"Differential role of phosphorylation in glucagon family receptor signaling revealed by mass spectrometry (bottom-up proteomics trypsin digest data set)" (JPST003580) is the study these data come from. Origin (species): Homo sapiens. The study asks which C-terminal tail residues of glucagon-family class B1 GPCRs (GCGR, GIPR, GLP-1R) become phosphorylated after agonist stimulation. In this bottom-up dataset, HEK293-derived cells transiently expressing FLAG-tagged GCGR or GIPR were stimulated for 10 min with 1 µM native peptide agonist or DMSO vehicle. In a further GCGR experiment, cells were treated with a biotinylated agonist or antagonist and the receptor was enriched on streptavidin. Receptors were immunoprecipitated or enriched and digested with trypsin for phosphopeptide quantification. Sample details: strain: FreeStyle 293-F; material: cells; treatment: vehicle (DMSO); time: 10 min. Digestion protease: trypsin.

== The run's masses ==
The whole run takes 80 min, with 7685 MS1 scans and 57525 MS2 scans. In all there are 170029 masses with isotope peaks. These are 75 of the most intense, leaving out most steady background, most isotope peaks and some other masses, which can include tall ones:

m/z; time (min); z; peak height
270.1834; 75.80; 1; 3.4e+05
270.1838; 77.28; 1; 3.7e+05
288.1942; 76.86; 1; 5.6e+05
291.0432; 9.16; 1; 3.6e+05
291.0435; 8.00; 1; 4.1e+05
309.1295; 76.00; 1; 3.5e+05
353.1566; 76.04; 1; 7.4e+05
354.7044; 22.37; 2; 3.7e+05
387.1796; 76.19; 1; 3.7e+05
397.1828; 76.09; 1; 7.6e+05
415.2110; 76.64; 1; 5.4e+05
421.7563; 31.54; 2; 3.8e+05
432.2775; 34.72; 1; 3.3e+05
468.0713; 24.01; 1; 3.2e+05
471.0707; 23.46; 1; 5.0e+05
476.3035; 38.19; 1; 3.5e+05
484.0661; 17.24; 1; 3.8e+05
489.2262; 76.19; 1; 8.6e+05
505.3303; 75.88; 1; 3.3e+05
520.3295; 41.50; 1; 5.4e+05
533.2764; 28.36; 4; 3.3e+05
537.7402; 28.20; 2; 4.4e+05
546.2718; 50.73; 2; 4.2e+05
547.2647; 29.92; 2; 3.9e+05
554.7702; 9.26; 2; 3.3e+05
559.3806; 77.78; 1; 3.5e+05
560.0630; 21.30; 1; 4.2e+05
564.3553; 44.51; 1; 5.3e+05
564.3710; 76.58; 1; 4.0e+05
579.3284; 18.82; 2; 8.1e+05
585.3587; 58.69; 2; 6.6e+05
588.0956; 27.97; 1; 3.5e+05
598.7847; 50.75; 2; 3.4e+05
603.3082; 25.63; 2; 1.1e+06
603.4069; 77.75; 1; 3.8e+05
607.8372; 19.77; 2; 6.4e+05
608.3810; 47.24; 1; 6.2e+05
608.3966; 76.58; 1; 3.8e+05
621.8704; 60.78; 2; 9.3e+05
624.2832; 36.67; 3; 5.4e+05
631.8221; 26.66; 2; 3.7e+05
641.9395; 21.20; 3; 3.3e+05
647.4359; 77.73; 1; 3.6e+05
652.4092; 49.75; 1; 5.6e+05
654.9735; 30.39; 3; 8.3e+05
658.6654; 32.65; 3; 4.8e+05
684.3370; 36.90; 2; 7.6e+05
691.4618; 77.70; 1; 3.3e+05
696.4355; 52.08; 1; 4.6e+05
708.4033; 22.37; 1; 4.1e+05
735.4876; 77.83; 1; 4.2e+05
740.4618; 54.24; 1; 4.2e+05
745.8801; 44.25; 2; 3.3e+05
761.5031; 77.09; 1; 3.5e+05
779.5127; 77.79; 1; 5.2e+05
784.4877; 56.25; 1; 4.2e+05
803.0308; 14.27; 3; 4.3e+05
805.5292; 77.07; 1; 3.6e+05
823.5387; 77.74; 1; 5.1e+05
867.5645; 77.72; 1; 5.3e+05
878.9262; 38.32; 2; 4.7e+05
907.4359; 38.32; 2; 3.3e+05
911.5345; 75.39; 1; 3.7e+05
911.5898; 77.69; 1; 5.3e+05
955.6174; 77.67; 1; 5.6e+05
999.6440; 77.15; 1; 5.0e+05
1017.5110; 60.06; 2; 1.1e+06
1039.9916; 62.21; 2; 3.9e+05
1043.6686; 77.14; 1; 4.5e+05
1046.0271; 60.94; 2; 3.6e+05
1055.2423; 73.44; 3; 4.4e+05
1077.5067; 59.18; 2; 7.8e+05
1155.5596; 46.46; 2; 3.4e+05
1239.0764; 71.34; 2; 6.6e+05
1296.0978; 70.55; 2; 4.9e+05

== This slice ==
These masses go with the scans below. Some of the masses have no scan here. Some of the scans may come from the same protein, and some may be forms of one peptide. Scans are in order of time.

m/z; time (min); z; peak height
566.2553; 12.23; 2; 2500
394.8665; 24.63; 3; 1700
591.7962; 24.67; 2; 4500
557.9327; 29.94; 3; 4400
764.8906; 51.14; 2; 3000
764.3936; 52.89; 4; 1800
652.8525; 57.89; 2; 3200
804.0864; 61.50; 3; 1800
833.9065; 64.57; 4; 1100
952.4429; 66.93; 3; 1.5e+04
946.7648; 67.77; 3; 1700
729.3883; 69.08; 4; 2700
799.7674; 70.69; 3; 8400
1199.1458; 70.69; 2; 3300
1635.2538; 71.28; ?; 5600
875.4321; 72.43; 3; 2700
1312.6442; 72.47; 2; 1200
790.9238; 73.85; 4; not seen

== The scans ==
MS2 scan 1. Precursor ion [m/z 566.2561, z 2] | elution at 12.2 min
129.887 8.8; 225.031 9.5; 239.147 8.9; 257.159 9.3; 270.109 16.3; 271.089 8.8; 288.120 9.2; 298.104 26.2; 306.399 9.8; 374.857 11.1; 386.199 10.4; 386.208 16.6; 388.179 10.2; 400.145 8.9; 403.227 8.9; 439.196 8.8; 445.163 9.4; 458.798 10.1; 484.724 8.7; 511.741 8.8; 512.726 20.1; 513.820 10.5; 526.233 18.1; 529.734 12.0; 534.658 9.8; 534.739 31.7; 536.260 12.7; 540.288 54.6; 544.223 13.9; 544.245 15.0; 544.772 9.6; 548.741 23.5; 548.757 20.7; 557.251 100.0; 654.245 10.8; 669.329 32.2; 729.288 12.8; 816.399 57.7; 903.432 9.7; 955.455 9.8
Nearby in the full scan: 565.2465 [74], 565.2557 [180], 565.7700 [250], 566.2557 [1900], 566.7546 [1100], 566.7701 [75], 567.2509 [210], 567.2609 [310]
What it could be:
1) [+57.0215]-EEFEHQQK (50%)
2) EE[+57.0215]FEHQQK (10%)
3) E[+57.0215]EFEHQQK (5%)
The peaks do not settle the modification site.
Source protein: Heat shock cognate 71 kDa protein (HSPA8, P11142), if the peptide is right
Peak assignments (best match): 557.251 precursor-18^2, 816.399 y6, 540.288 y4, 669.329 y5, 298.104 b2-18, 729.288 b5, 386.199 y3-17, 257.159 y2-18, 288.120 a2, 403.227 y3

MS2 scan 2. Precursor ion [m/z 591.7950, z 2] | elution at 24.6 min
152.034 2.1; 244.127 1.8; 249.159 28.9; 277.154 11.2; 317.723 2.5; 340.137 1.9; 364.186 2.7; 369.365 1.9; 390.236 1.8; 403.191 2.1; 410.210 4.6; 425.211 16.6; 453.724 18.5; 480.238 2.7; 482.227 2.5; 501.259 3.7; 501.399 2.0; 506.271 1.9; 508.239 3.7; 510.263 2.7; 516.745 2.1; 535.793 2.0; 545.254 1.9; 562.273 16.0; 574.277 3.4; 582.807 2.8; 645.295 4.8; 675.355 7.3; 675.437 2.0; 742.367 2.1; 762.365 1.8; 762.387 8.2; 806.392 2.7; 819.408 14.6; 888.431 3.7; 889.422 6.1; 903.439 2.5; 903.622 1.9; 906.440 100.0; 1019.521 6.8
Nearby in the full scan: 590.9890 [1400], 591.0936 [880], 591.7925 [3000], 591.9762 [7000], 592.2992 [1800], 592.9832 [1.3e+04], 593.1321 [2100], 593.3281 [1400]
What it could be:
1) YISGSIHYSR (99%)
Source protein: Beta-galactosidase (GLB1, P16278)
Peak assignments: 906.440 y8, 249.159 a2, 453.724 y8^2, 425.211 y3, 562.273 y4, 819.408 y7, 277.154 b2, 762.387 y6, 675.355 y5, 1019.521 y9, 889.422 y8-17, 410.210 y7^2, 508.239 b5, 888.431 y8-18, 501.259 y9-18^2, 364.186 b3, 510.263 y9^2, 903.439 b8-18

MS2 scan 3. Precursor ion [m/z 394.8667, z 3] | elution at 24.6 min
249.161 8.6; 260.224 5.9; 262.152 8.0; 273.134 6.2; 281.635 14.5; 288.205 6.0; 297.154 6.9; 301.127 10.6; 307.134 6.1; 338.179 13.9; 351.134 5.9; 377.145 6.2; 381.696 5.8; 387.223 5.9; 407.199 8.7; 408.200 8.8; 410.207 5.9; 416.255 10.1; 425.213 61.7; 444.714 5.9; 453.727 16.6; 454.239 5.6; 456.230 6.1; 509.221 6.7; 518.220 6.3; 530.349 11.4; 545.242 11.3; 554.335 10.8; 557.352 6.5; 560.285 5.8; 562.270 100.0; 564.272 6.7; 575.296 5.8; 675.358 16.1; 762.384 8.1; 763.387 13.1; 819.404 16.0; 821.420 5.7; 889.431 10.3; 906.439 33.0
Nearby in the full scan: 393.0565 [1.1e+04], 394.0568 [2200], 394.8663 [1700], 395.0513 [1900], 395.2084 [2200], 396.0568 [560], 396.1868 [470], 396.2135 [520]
Same neutral mass as scan 2, in a different charge state and at about the same time. Recurring here: scan 2's y3, y4, y5, y6, y7, y7^2, y8 and y8^2.
What it could be:
1) YISGSIHYSR (99%)
Source protein: Beta-galactosidase (GLB1, P16278)
Peak assignments: 562.270 y4, 425.213 y3, 906.439 y8, 453.727 y8^2, 675.358 y5, 819.404 y7, 281.635 y4^2, 338.179 y5^2, 545.242 y4-17, 301.127 int. HY, 407.199 y3-18, 249.161 a2, 762.384 y6, 262.152 y2, 273.134 int. HY-28, 410.207 y7^2, 444.714 y8-18^2, 381.696 y6^2

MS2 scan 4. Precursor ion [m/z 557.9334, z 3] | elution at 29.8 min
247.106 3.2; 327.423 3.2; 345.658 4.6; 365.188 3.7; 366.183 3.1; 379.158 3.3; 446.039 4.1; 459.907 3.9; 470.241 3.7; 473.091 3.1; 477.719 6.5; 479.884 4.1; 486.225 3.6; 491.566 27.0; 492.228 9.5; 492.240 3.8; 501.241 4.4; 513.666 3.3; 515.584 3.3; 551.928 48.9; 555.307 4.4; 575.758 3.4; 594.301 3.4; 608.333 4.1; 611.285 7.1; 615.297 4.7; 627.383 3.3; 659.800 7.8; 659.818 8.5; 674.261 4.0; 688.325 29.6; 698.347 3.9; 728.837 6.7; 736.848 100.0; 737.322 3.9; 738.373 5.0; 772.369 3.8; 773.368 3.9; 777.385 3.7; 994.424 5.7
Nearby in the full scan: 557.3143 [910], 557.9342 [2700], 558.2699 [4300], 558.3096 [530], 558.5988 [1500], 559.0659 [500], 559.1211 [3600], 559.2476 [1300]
What it could be:
1) QAPGPARDYSQYYR (99%)
Source protein: Keratin, type I cytoskeletal 17 (KRT17, Q04695) (or a close relative), a common contaminant
Peak assignments: 736.848 y12^2, 551.928 precursor-18^3, 688.325 y11^2, 491.566 y12^3, 659.818 y10^2, 611.285 y9^2, 994.424 y7, 501.241 y3, 772.369 y13^2, 575.758 y8^2, 594.301 int. PGPARD, 379.158 int. YSQ

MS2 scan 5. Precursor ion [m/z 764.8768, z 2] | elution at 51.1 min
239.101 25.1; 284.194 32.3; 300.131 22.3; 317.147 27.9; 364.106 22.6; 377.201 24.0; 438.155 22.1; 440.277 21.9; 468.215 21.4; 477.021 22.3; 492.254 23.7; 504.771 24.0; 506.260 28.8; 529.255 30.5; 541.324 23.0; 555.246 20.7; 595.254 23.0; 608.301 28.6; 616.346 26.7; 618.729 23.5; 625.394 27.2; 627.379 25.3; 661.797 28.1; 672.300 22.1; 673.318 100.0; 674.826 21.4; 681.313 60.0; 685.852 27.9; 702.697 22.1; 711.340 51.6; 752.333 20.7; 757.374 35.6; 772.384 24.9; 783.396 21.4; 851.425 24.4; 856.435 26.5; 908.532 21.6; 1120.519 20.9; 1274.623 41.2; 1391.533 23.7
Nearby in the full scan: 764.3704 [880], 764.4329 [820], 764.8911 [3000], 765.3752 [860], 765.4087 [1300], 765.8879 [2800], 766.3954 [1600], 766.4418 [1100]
What it could be:
1) [+57.0215]-TPSSDVLVFDYTK (40%)
Source protein: Histone-binding protein RBBP7 (RBBP7, Q16576) (or a close relative), if the peptide is right
Peak assignments: 673.318 y5, 757.374 b7, 685.852 y12^2, 856.435 b8, 772.384 y6

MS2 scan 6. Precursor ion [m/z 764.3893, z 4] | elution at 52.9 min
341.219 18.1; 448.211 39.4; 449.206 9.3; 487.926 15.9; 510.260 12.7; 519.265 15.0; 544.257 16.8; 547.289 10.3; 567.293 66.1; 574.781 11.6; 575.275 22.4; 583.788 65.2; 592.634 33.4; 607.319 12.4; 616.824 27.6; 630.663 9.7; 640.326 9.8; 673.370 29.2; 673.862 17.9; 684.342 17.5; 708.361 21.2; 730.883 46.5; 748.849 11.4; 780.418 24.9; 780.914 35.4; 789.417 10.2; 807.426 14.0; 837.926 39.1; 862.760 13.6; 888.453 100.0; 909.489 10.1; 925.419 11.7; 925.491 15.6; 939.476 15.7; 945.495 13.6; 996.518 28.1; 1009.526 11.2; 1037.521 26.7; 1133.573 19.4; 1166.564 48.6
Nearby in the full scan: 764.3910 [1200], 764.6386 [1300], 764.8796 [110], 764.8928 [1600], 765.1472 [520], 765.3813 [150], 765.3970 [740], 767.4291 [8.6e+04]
What it could be: unidentified

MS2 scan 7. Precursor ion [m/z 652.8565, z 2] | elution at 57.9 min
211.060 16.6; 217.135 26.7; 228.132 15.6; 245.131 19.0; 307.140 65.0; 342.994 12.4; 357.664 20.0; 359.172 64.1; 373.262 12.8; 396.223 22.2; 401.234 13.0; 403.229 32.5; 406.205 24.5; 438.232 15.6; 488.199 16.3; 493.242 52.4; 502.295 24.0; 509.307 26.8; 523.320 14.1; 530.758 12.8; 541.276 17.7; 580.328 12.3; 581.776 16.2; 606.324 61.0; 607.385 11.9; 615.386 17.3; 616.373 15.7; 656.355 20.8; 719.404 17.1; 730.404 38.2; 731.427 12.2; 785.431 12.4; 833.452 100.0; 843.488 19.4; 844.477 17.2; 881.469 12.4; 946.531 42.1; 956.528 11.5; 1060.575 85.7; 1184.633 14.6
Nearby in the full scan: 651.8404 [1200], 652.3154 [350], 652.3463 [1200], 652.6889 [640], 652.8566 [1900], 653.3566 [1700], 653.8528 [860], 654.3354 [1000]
What it could be:
1) MININILSVC[+57.0215]K (99%)
Source protein: Very-long-chain 3-oxoacyl-CoA reductase (HSD17B12, Q53GQ0)
Peak assignments: 833.452 y7, 1060.575 y9, 307.140 y2, 359.172 b3, 606.324 y5, 493.242 y4, 946.531 y8, 217.135 a2, 406.205 y3, 245.131 b2, 719.404 y6, 228.132 int. IN, 881.469 b8-18

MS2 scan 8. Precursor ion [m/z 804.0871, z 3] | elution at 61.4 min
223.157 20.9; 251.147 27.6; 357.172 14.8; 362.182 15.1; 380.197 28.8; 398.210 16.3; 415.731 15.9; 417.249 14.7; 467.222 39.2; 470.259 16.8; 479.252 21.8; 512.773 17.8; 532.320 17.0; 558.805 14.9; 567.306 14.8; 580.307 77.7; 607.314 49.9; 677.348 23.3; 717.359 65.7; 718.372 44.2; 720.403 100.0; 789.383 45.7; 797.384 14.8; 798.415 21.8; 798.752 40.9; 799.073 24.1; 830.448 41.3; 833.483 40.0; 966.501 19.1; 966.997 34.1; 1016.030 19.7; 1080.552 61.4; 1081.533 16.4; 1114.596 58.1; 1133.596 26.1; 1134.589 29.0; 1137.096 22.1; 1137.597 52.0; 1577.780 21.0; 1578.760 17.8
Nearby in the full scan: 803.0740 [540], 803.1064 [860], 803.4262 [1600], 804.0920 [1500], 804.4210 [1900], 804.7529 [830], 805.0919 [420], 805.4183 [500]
What it could be:
1) HIEVQILGDQYGNILHLYER (99%)
Source protein: Pyruvate carboxylase, mitochondrial (PC, P11498)
Peak assignments: 720.403 b6, 580.307 y4, 717.359 y5, 1080.552 y18^2, 1114.596 y9, 1137.597 y19^2 isotope, 607.314 b5, 789.383 y13^2, 830.448 y6, 798.752 precursor-17^3 isotope, 833.483 b7, 467.222 y3, 966.997 y16^2 isotope, 1134.589 b10 isotope, 380.197 b3, 251.147 b2, 1133.596 b10, 677.348 b12^2, 1137.096 y19^2, 798.415 precursor-17^3, 479.252 b4, 1577.780 y13, 223.157 a2, 1016.030 y17^2, 966.501 y16^2, 470.259 int. IEVQ, 415.731 y6^2, 362.182 b3-18, 567.306 b10^2, 417.249 b7^2

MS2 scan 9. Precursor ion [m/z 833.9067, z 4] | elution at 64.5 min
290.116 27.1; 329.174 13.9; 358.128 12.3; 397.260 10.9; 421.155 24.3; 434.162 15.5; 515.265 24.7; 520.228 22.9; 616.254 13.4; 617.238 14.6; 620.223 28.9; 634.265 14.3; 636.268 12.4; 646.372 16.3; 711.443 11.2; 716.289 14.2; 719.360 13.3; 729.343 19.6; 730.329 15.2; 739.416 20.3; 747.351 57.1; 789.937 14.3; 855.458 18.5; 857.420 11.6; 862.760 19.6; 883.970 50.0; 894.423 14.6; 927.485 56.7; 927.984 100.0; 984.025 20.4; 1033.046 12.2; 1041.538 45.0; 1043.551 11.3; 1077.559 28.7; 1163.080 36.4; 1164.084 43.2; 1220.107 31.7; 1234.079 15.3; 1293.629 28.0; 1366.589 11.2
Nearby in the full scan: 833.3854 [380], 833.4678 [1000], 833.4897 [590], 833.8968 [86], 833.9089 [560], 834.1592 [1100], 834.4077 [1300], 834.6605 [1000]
What it could be:
1) TMGMVNIFNGDADLSGMTWSHGLSVSKVLHK (99%)
Source protein: Serpin B4 (SERPINB4, P48594)
Peak assignments: 927.984 y17^2 isotope, 747.351 b7, 927.485 y17^2, 883.970 y16^2, 1041.538 y19^2, 1163.080 y22^2, 1220.107 y23^2, 1293.629 y24^2, 290.116 b3, 421.155 b4, 520.228 b5, 984.025 y18^2, 739.416 y13^2, 729.343 b7-18, 862.760 y24^3, 855.458 y15^2, 646.372 y12^2, 434.162 int. FNGD, 730.329 b7-17, 617.238 b6-17, 894.423 b8, 634.265 b6, 789.937 y14^2, 616.254 b6-18, 719.360 a7, 711.443 y6, 1366.589 b13, 397.260 y3

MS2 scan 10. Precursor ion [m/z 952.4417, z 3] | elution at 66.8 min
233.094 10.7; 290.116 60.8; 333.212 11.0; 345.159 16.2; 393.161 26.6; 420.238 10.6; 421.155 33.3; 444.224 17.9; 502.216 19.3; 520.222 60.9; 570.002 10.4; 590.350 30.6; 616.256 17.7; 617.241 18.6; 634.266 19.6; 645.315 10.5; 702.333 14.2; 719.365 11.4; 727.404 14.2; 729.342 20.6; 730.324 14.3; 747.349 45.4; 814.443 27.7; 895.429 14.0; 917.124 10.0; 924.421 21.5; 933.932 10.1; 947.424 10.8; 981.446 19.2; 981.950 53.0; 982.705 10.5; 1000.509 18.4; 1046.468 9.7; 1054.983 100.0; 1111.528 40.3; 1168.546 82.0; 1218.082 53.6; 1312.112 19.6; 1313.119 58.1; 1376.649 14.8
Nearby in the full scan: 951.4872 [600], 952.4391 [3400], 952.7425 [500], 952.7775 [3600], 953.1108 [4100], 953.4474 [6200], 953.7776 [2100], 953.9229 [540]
Relative to scan 9, this peptide measures about 477.29 Da lighter. Shared peaks include scan 9's b3, b4, b5, b6 and b7. Shifted by that mass, divided by the ion's charge: scan 9's y16^2 to 645.315 (y12^2 here), y22^2 to 924.421 (y18^2 here), y23^2 to 981.446 (y19^2 here), y24^2 to 1054.983 (y20^2 here).
What it could be:
1) TMGMVNIFNGDADLSGMTWSHGLSVSK (99%)
Source protein: Serpin B4 (SERPINB4, P48594)
Peak assignments: 1054.983 y20^2, 1168.546 y22^2, 520.222 b5, 290.116 b3, 1218.082 y23^2, 747.349 b7, 1111.528 y21^2, 421.155 b4, 590.350 y6, 814.443 y8, 393.161 a4, 924.421 y18^2, 729.342 b7-18, 634.266 b6, 1312.112 y25^2, 502.216 b5-18, 981.446 y19^2, 617.241 b6-17, 1000.509 y9, 616.256 b6-18, 345.159 int. MVN, 1376.649 y13, 730.324 b7-17, 727.404 y7, 333.212 y3, 233.094 b2, 420.238 y4, 645.315 y12^2, 1046.468 y20-17^2

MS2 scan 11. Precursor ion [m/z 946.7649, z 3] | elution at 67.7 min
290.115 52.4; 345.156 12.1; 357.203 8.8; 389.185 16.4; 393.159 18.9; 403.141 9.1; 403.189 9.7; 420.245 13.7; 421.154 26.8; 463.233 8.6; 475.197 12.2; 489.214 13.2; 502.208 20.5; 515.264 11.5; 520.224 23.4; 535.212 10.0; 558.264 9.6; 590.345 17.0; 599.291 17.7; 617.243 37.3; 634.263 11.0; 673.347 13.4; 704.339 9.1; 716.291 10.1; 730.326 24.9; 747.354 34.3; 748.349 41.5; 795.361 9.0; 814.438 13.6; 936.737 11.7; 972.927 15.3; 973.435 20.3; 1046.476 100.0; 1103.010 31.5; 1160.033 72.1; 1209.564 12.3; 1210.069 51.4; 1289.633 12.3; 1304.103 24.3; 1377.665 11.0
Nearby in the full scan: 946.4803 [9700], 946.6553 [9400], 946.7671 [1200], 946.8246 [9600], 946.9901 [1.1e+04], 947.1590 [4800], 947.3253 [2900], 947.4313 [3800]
What it could be:
1) TMGMVNIFN[-17.0265]GDADLSGMTWSHGLSVSK (35%)
Source protein: Serpin B4 (SERPINB4, P48594), if the peptide is right
Peak assignments: 1046.476 y20^2, 1160.033 y22^2, 290.115 b3, 617.243 b6-17, 747.354 b7, 1103.010 y21^2, 421.154 b4, 730.326 b7-17, 520.224 b5, 502.208 b5-18, 973.435 b9-18, 393.159 a4, 590.345 y6, 389.185 int. LSGM, 972.927 y19^2, 420.245 y4, 814.438 y8, 1209.564 y23^2, 1289.633 y12, 345.156 int. MVN, 634.263 b6, 403.141 b4-18

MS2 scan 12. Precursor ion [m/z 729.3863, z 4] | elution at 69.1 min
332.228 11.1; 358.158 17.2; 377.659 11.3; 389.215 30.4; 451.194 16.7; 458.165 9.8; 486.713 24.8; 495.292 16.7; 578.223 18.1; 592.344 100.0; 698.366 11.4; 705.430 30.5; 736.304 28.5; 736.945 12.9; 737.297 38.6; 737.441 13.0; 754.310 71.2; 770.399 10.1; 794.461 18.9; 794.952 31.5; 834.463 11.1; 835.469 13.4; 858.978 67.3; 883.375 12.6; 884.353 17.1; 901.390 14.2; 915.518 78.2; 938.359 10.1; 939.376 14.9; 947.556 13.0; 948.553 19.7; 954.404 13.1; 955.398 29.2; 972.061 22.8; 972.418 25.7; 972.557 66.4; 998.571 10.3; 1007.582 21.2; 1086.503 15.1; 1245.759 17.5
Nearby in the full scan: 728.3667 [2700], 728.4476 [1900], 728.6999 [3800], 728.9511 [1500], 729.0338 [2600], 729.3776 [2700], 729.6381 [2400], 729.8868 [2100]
What it could be:
1) QYNSFNFALLEDVQAKVLEIPYKGK (99%)
Source protein: Serpin B4 (SERPINB4, P48594)
Peak assignments: 592.344 y5, 915.518 y16^2, 754.310 b6, 858.978 y15^2, 737.297 b6-17, 705.430 y6, 389.215 int. PYK, 955.398 b8-17, 736.304 b6-18, 972.418 b8, 972.061 y17^2, 1007.582 y18^2, 794.461 y14^2, 1245.759 y11, 358.158 int. LED, 884.353 b7-17, 495.292 y4, 901.390 b7, 954.404 b8-18, 737.441 y13^2 isotope, 947.556 y8, 736.945 y13^2, 883.375 b7-18, 332.228 y3, 834.463 y7, 998.571 y18-18^2

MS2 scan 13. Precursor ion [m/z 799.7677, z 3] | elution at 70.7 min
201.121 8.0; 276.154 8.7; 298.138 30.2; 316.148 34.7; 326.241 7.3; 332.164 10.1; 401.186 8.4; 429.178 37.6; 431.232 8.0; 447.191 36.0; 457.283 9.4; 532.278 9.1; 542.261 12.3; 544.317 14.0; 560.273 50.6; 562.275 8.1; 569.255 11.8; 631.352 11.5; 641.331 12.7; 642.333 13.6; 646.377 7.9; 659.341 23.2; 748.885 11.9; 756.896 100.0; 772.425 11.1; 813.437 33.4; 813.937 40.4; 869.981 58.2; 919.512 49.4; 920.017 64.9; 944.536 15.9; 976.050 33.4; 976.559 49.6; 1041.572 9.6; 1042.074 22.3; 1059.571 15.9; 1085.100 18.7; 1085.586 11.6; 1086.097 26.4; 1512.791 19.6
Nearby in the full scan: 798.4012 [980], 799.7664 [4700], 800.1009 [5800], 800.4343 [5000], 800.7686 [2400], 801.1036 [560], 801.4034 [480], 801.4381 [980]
What it could be:
1) DLSMIVLLPNEIDGLQKLEEK (99%)
Source protein: Serpin B4 (SERPINB4, P48594) (or a close relative)
Peak assignments: 756.896 y13^2, 920.017 y16^2 isotope, 869.981 y15^2, 560.273 b5, 976.559 y17^2 isotope, 919.512 y16^2, 813.937 y14^2 isotope, 429.178 b4-18, 447.191 b4, 316.148 b3, 976.050 y17^2, 813.437 y14^2, 298.138 b3-18, 659.341 b6, 1042.074 y18^2 isotope, 1512.791 y13, 1085.100 y19^2, 944.536 y8, 1059.571 y9, 641.331 b6-18, 542.261 b5-18, 569.255 int. PNEID, 772.425 b7, 332.164 int. LSM, 1041.572 y18^2, 457.283 int. MIVL, 532.278 a5, 276.154 y2, 201.121 a2, 431.232 int. SMIV, 646.377 y5, 326.241 int. IVL

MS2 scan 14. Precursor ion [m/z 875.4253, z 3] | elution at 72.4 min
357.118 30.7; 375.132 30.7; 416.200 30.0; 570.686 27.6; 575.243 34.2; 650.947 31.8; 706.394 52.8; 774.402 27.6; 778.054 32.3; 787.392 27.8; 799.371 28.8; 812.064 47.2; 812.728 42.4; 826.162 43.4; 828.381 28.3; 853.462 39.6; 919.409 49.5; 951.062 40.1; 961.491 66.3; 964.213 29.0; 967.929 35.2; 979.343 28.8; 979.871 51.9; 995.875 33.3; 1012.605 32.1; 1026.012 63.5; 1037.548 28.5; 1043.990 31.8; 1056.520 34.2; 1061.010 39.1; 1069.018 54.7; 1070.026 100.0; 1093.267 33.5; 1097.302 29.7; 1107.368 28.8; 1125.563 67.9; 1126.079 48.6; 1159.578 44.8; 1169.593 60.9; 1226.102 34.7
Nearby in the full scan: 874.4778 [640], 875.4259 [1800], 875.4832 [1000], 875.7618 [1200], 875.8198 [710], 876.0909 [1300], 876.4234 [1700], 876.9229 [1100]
What it could be:
1) [+42.0106]-MNSLSEANTKFMFDLFQQFRK (90%)
Source protein: Serpin B4 (SERPINB4, P48594) (or a close relative)
Peak assignments: 1125.563 y18^2, 1069.018 y17^2, 706.394 y5, 853.462 y6, 1226.102 y20^2, 575.243 b5, 357.118 b3-18, 375.132 b3

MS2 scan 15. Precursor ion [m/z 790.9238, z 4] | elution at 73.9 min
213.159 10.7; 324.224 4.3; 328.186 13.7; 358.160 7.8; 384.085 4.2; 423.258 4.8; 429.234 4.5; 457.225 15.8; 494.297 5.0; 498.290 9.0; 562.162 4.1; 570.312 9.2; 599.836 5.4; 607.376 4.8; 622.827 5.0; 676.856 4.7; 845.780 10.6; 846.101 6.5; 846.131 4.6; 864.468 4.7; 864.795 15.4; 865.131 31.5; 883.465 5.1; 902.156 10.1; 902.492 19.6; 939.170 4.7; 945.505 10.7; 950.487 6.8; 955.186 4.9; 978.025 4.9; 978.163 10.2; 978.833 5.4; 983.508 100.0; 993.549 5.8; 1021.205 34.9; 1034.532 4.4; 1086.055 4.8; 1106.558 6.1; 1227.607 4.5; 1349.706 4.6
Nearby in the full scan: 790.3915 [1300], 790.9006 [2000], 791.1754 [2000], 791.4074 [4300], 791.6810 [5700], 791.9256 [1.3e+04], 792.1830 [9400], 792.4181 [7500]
What it could be:
1) VLDELTLARADLEMQIENLKEELAYLK (90%)
Source protein: Keratin, type I cytoskeletal 17 (KRT17, Q04695) (or a close relative), a common contaminant
Peak assignments: 983.508 y25^3, 1021.205 y26^3, 902.492 y23^3 isotope, 457.225 b4, 328.186 b3, 213.159 b2, 902.156 y23^3, 570.312 b5, 358.160 int. LDE, 993.549 y8, 494.297 y4, 423.258 y3, 607.376 y5, 864.468 y22^3, 1349.706 y11, 429.234 a4

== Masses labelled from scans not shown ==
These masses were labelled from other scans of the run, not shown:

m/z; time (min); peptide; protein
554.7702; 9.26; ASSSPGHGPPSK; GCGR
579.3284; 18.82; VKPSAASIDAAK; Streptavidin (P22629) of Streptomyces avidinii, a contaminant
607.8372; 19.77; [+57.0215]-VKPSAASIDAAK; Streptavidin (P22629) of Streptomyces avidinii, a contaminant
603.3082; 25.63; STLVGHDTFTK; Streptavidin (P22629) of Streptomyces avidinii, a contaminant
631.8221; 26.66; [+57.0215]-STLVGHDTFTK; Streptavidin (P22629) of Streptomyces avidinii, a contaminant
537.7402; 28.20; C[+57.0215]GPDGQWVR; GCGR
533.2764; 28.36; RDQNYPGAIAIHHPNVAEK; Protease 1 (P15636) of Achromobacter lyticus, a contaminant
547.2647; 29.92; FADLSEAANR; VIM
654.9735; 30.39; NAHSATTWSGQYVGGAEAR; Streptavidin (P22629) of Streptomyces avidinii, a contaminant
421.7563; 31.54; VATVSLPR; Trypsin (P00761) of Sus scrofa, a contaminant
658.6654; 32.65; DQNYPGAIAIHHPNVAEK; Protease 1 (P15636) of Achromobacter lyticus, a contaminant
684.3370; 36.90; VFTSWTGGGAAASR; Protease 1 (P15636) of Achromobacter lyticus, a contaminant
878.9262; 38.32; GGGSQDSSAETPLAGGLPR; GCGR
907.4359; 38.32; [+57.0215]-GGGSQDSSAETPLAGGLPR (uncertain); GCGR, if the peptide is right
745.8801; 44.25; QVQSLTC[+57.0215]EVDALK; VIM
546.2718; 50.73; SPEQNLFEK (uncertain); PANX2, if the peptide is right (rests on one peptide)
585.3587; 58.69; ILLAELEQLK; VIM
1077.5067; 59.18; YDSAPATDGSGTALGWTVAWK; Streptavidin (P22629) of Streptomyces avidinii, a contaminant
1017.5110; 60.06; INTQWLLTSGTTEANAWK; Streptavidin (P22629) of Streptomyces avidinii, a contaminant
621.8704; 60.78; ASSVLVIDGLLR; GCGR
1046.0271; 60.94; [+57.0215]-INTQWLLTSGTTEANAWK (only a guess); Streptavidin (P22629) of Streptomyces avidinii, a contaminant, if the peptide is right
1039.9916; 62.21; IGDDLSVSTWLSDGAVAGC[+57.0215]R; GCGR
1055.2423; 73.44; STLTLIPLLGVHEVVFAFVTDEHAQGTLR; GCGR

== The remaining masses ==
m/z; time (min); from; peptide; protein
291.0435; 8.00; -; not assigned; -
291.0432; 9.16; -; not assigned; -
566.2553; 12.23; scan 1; [+57.0215]-EEFEHQQK (uncertain); HSPA8, if the peptide is right
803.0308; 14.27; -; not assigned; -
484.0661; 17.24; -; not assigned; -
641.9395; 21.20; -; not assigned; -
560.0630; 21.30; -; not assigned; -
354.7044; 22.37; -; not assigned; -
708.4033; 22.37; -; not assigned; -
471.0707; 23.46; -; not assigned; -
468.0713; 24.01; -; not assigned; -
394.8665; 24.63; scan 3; YISGSIHYSR; GLB1
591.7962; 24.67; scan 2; YISGSIHYSR; GLB1
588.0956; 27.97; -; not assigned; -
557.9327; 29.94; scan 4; QAPGPARDYSQYYR; KRT17 (or a close relative), a contaminant
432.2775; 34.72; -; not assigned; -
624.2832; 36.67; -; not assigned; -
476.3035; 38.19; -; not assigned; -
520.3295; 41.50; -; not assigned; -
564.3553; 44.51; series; likely an ethoxylated polymer, one of a series 44.026 Da apart in neutral mass; -
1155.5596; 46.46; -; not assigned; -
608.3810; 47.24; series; likely an ethoxylated polymer, one of a series 44.026 Da apart in neutral mass; -
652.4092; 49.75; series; likely an ethoxylated polymer, one of a series 44.026 Da apart in neutral mass; -
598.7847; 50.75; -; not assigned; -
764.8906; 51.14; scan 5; [+57.0215]-TPSSDVLVFDYTK (only a guess); RBBP7 (or a close relative), if the peptide is right
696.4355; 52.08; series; likely an ethoxylated polymer, one of a series 44.026 Da apart in neutral mass; -
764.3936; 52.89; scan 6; not assigned; -
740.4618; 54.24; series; likely an ethoxylated polymer, one of a series 44.026 Da apart in neutral mass; -
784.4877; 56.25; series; likely an ethoxylated polymer, one of a series 44.026 Da apart in neutral mass; -
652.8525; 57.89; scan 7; MININILSVC[+57.0215]K; HSD17B12
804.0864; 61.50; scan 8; HIEVQILGDQYGNILHLYER; PC
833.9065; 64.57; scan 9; TMGMVNIFNGDADLSGMTWSHGLSVSKVLHK; SERPINB4
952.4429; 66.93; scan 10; TMGMVNIFNGDADLSGMTWSHGLSVSK; SERPINB4
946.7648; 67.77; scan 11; TMGMVNIFN[-17.0265]GDADLSGMTWSHGLSVSK (only a guess); SERPINB4, if the peptide is right
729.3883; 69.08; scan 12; QYNSFNFALLEDVQAKVLEIPYKGK; SERPINB4
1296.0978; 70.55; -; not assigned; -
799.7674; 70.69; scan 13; DLSMIVLLPNEIDGLQKLEEK; SERPINB4 (or a close relative)
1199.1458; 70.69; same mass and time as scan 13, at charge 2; DLSMIVLLPNEIDGLQKLEEK; SERPINB4 (or a close relative)
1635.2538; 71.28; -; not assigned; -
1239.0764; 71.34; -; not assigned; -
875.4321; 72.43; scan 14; [+42.0106]-MNSLSEANTKFMFDLFQQFRK; SERPINB4 (or a close relative)
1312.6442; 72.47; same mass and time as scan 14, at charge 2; [+42.0106]-MNSLSEANTKFMFDLFQQFRK; SERPINB4 (or a close relative)
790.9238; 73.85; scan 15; VLDELTLARADLEMQIENLKEELAYLK; KRT17 (or a close relative), a contaminant
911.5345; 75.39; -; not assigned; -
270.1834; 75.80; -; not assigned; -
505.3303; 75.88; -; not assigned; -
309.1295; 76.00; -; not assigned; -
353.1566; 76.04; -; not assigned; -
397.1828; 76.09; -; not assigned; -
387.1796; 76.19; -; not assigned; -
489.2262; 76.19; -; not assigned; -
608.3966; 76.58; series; likely an ethoxylated polymer, one of a series 44.026 Da apart in neutral mass; -
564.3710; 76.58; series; likely an ethoxylated polymer, one of a series 44.026 Da apart in neutral mass; -
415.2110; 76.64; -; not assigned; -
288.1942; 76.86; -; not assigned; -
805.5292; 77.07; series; likely an ethoxylated polymer, one of a series 44.026 Da apart in neutral mass; -
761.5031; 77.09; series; likely an ethoxylated polymer, one of a series 44.026 Da apart in neutral mass; -
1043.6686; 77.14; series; likely an ethoxylated polymer, one of a series 44.026 Da apart in neutral mass; -
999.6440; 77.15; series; likely an ethoxylated polymer, one of a series 44.026 Da apart in neutral mass; -
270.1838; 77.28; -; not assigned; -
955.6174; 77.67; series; likely an ethoxylated polymer, one of a series 44.026 Da apart in neutral mass; -
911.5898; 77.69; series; likely an ethoxylated polymer, one of a series 44.026 Da apart in neutral mass; -
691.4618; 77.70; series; likely an ethoxylated polymer, one of a series 44.026 Da apart in neutral mass; -
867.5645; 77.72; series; likely an ethoxylated polymer, one of a series 44.026 Da apart in neutral mass; -
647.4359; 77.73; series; likely an ethoxylated polymer, one of a series 44.026 Da apart in neutral mass; -
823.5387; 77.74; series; likely an ethoxylated polymer, one of a series 44.026 Da apart in neutral mass; -
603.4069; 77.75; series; likely an ethoxylated polymer, one of a series 44.026 Da apart in neutral mass; -
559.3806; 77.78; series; likely an ethoxylated polymer, one of a series 44.026 Da apart in neutral mass; -
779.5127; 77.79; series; likely an ethoxylated polymer, one of a series 44.026 Da apart in neutral mass; -
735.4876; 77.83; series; likely an ethoxylated polymer, one of a series 44.026 Da apart in neutral mass; -

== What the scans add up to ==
- Scans 4 and 15: 2 peptides of Keratin, type I cytoskeletal 17 (KRT17, Q04695), a common contaminant. These scans cover residues 123-136 and 193-219 of its 432 residues.
- Scans 9, 10, 12, 13 and 14: 5 peptides of Serpin B4 (SERPINB4, P48594). These scans cover residues 1-21, 215-260 and 301-331 of its 390 residues. 2 of the peptides could also come from a close relative. Scan 11 may belong here too.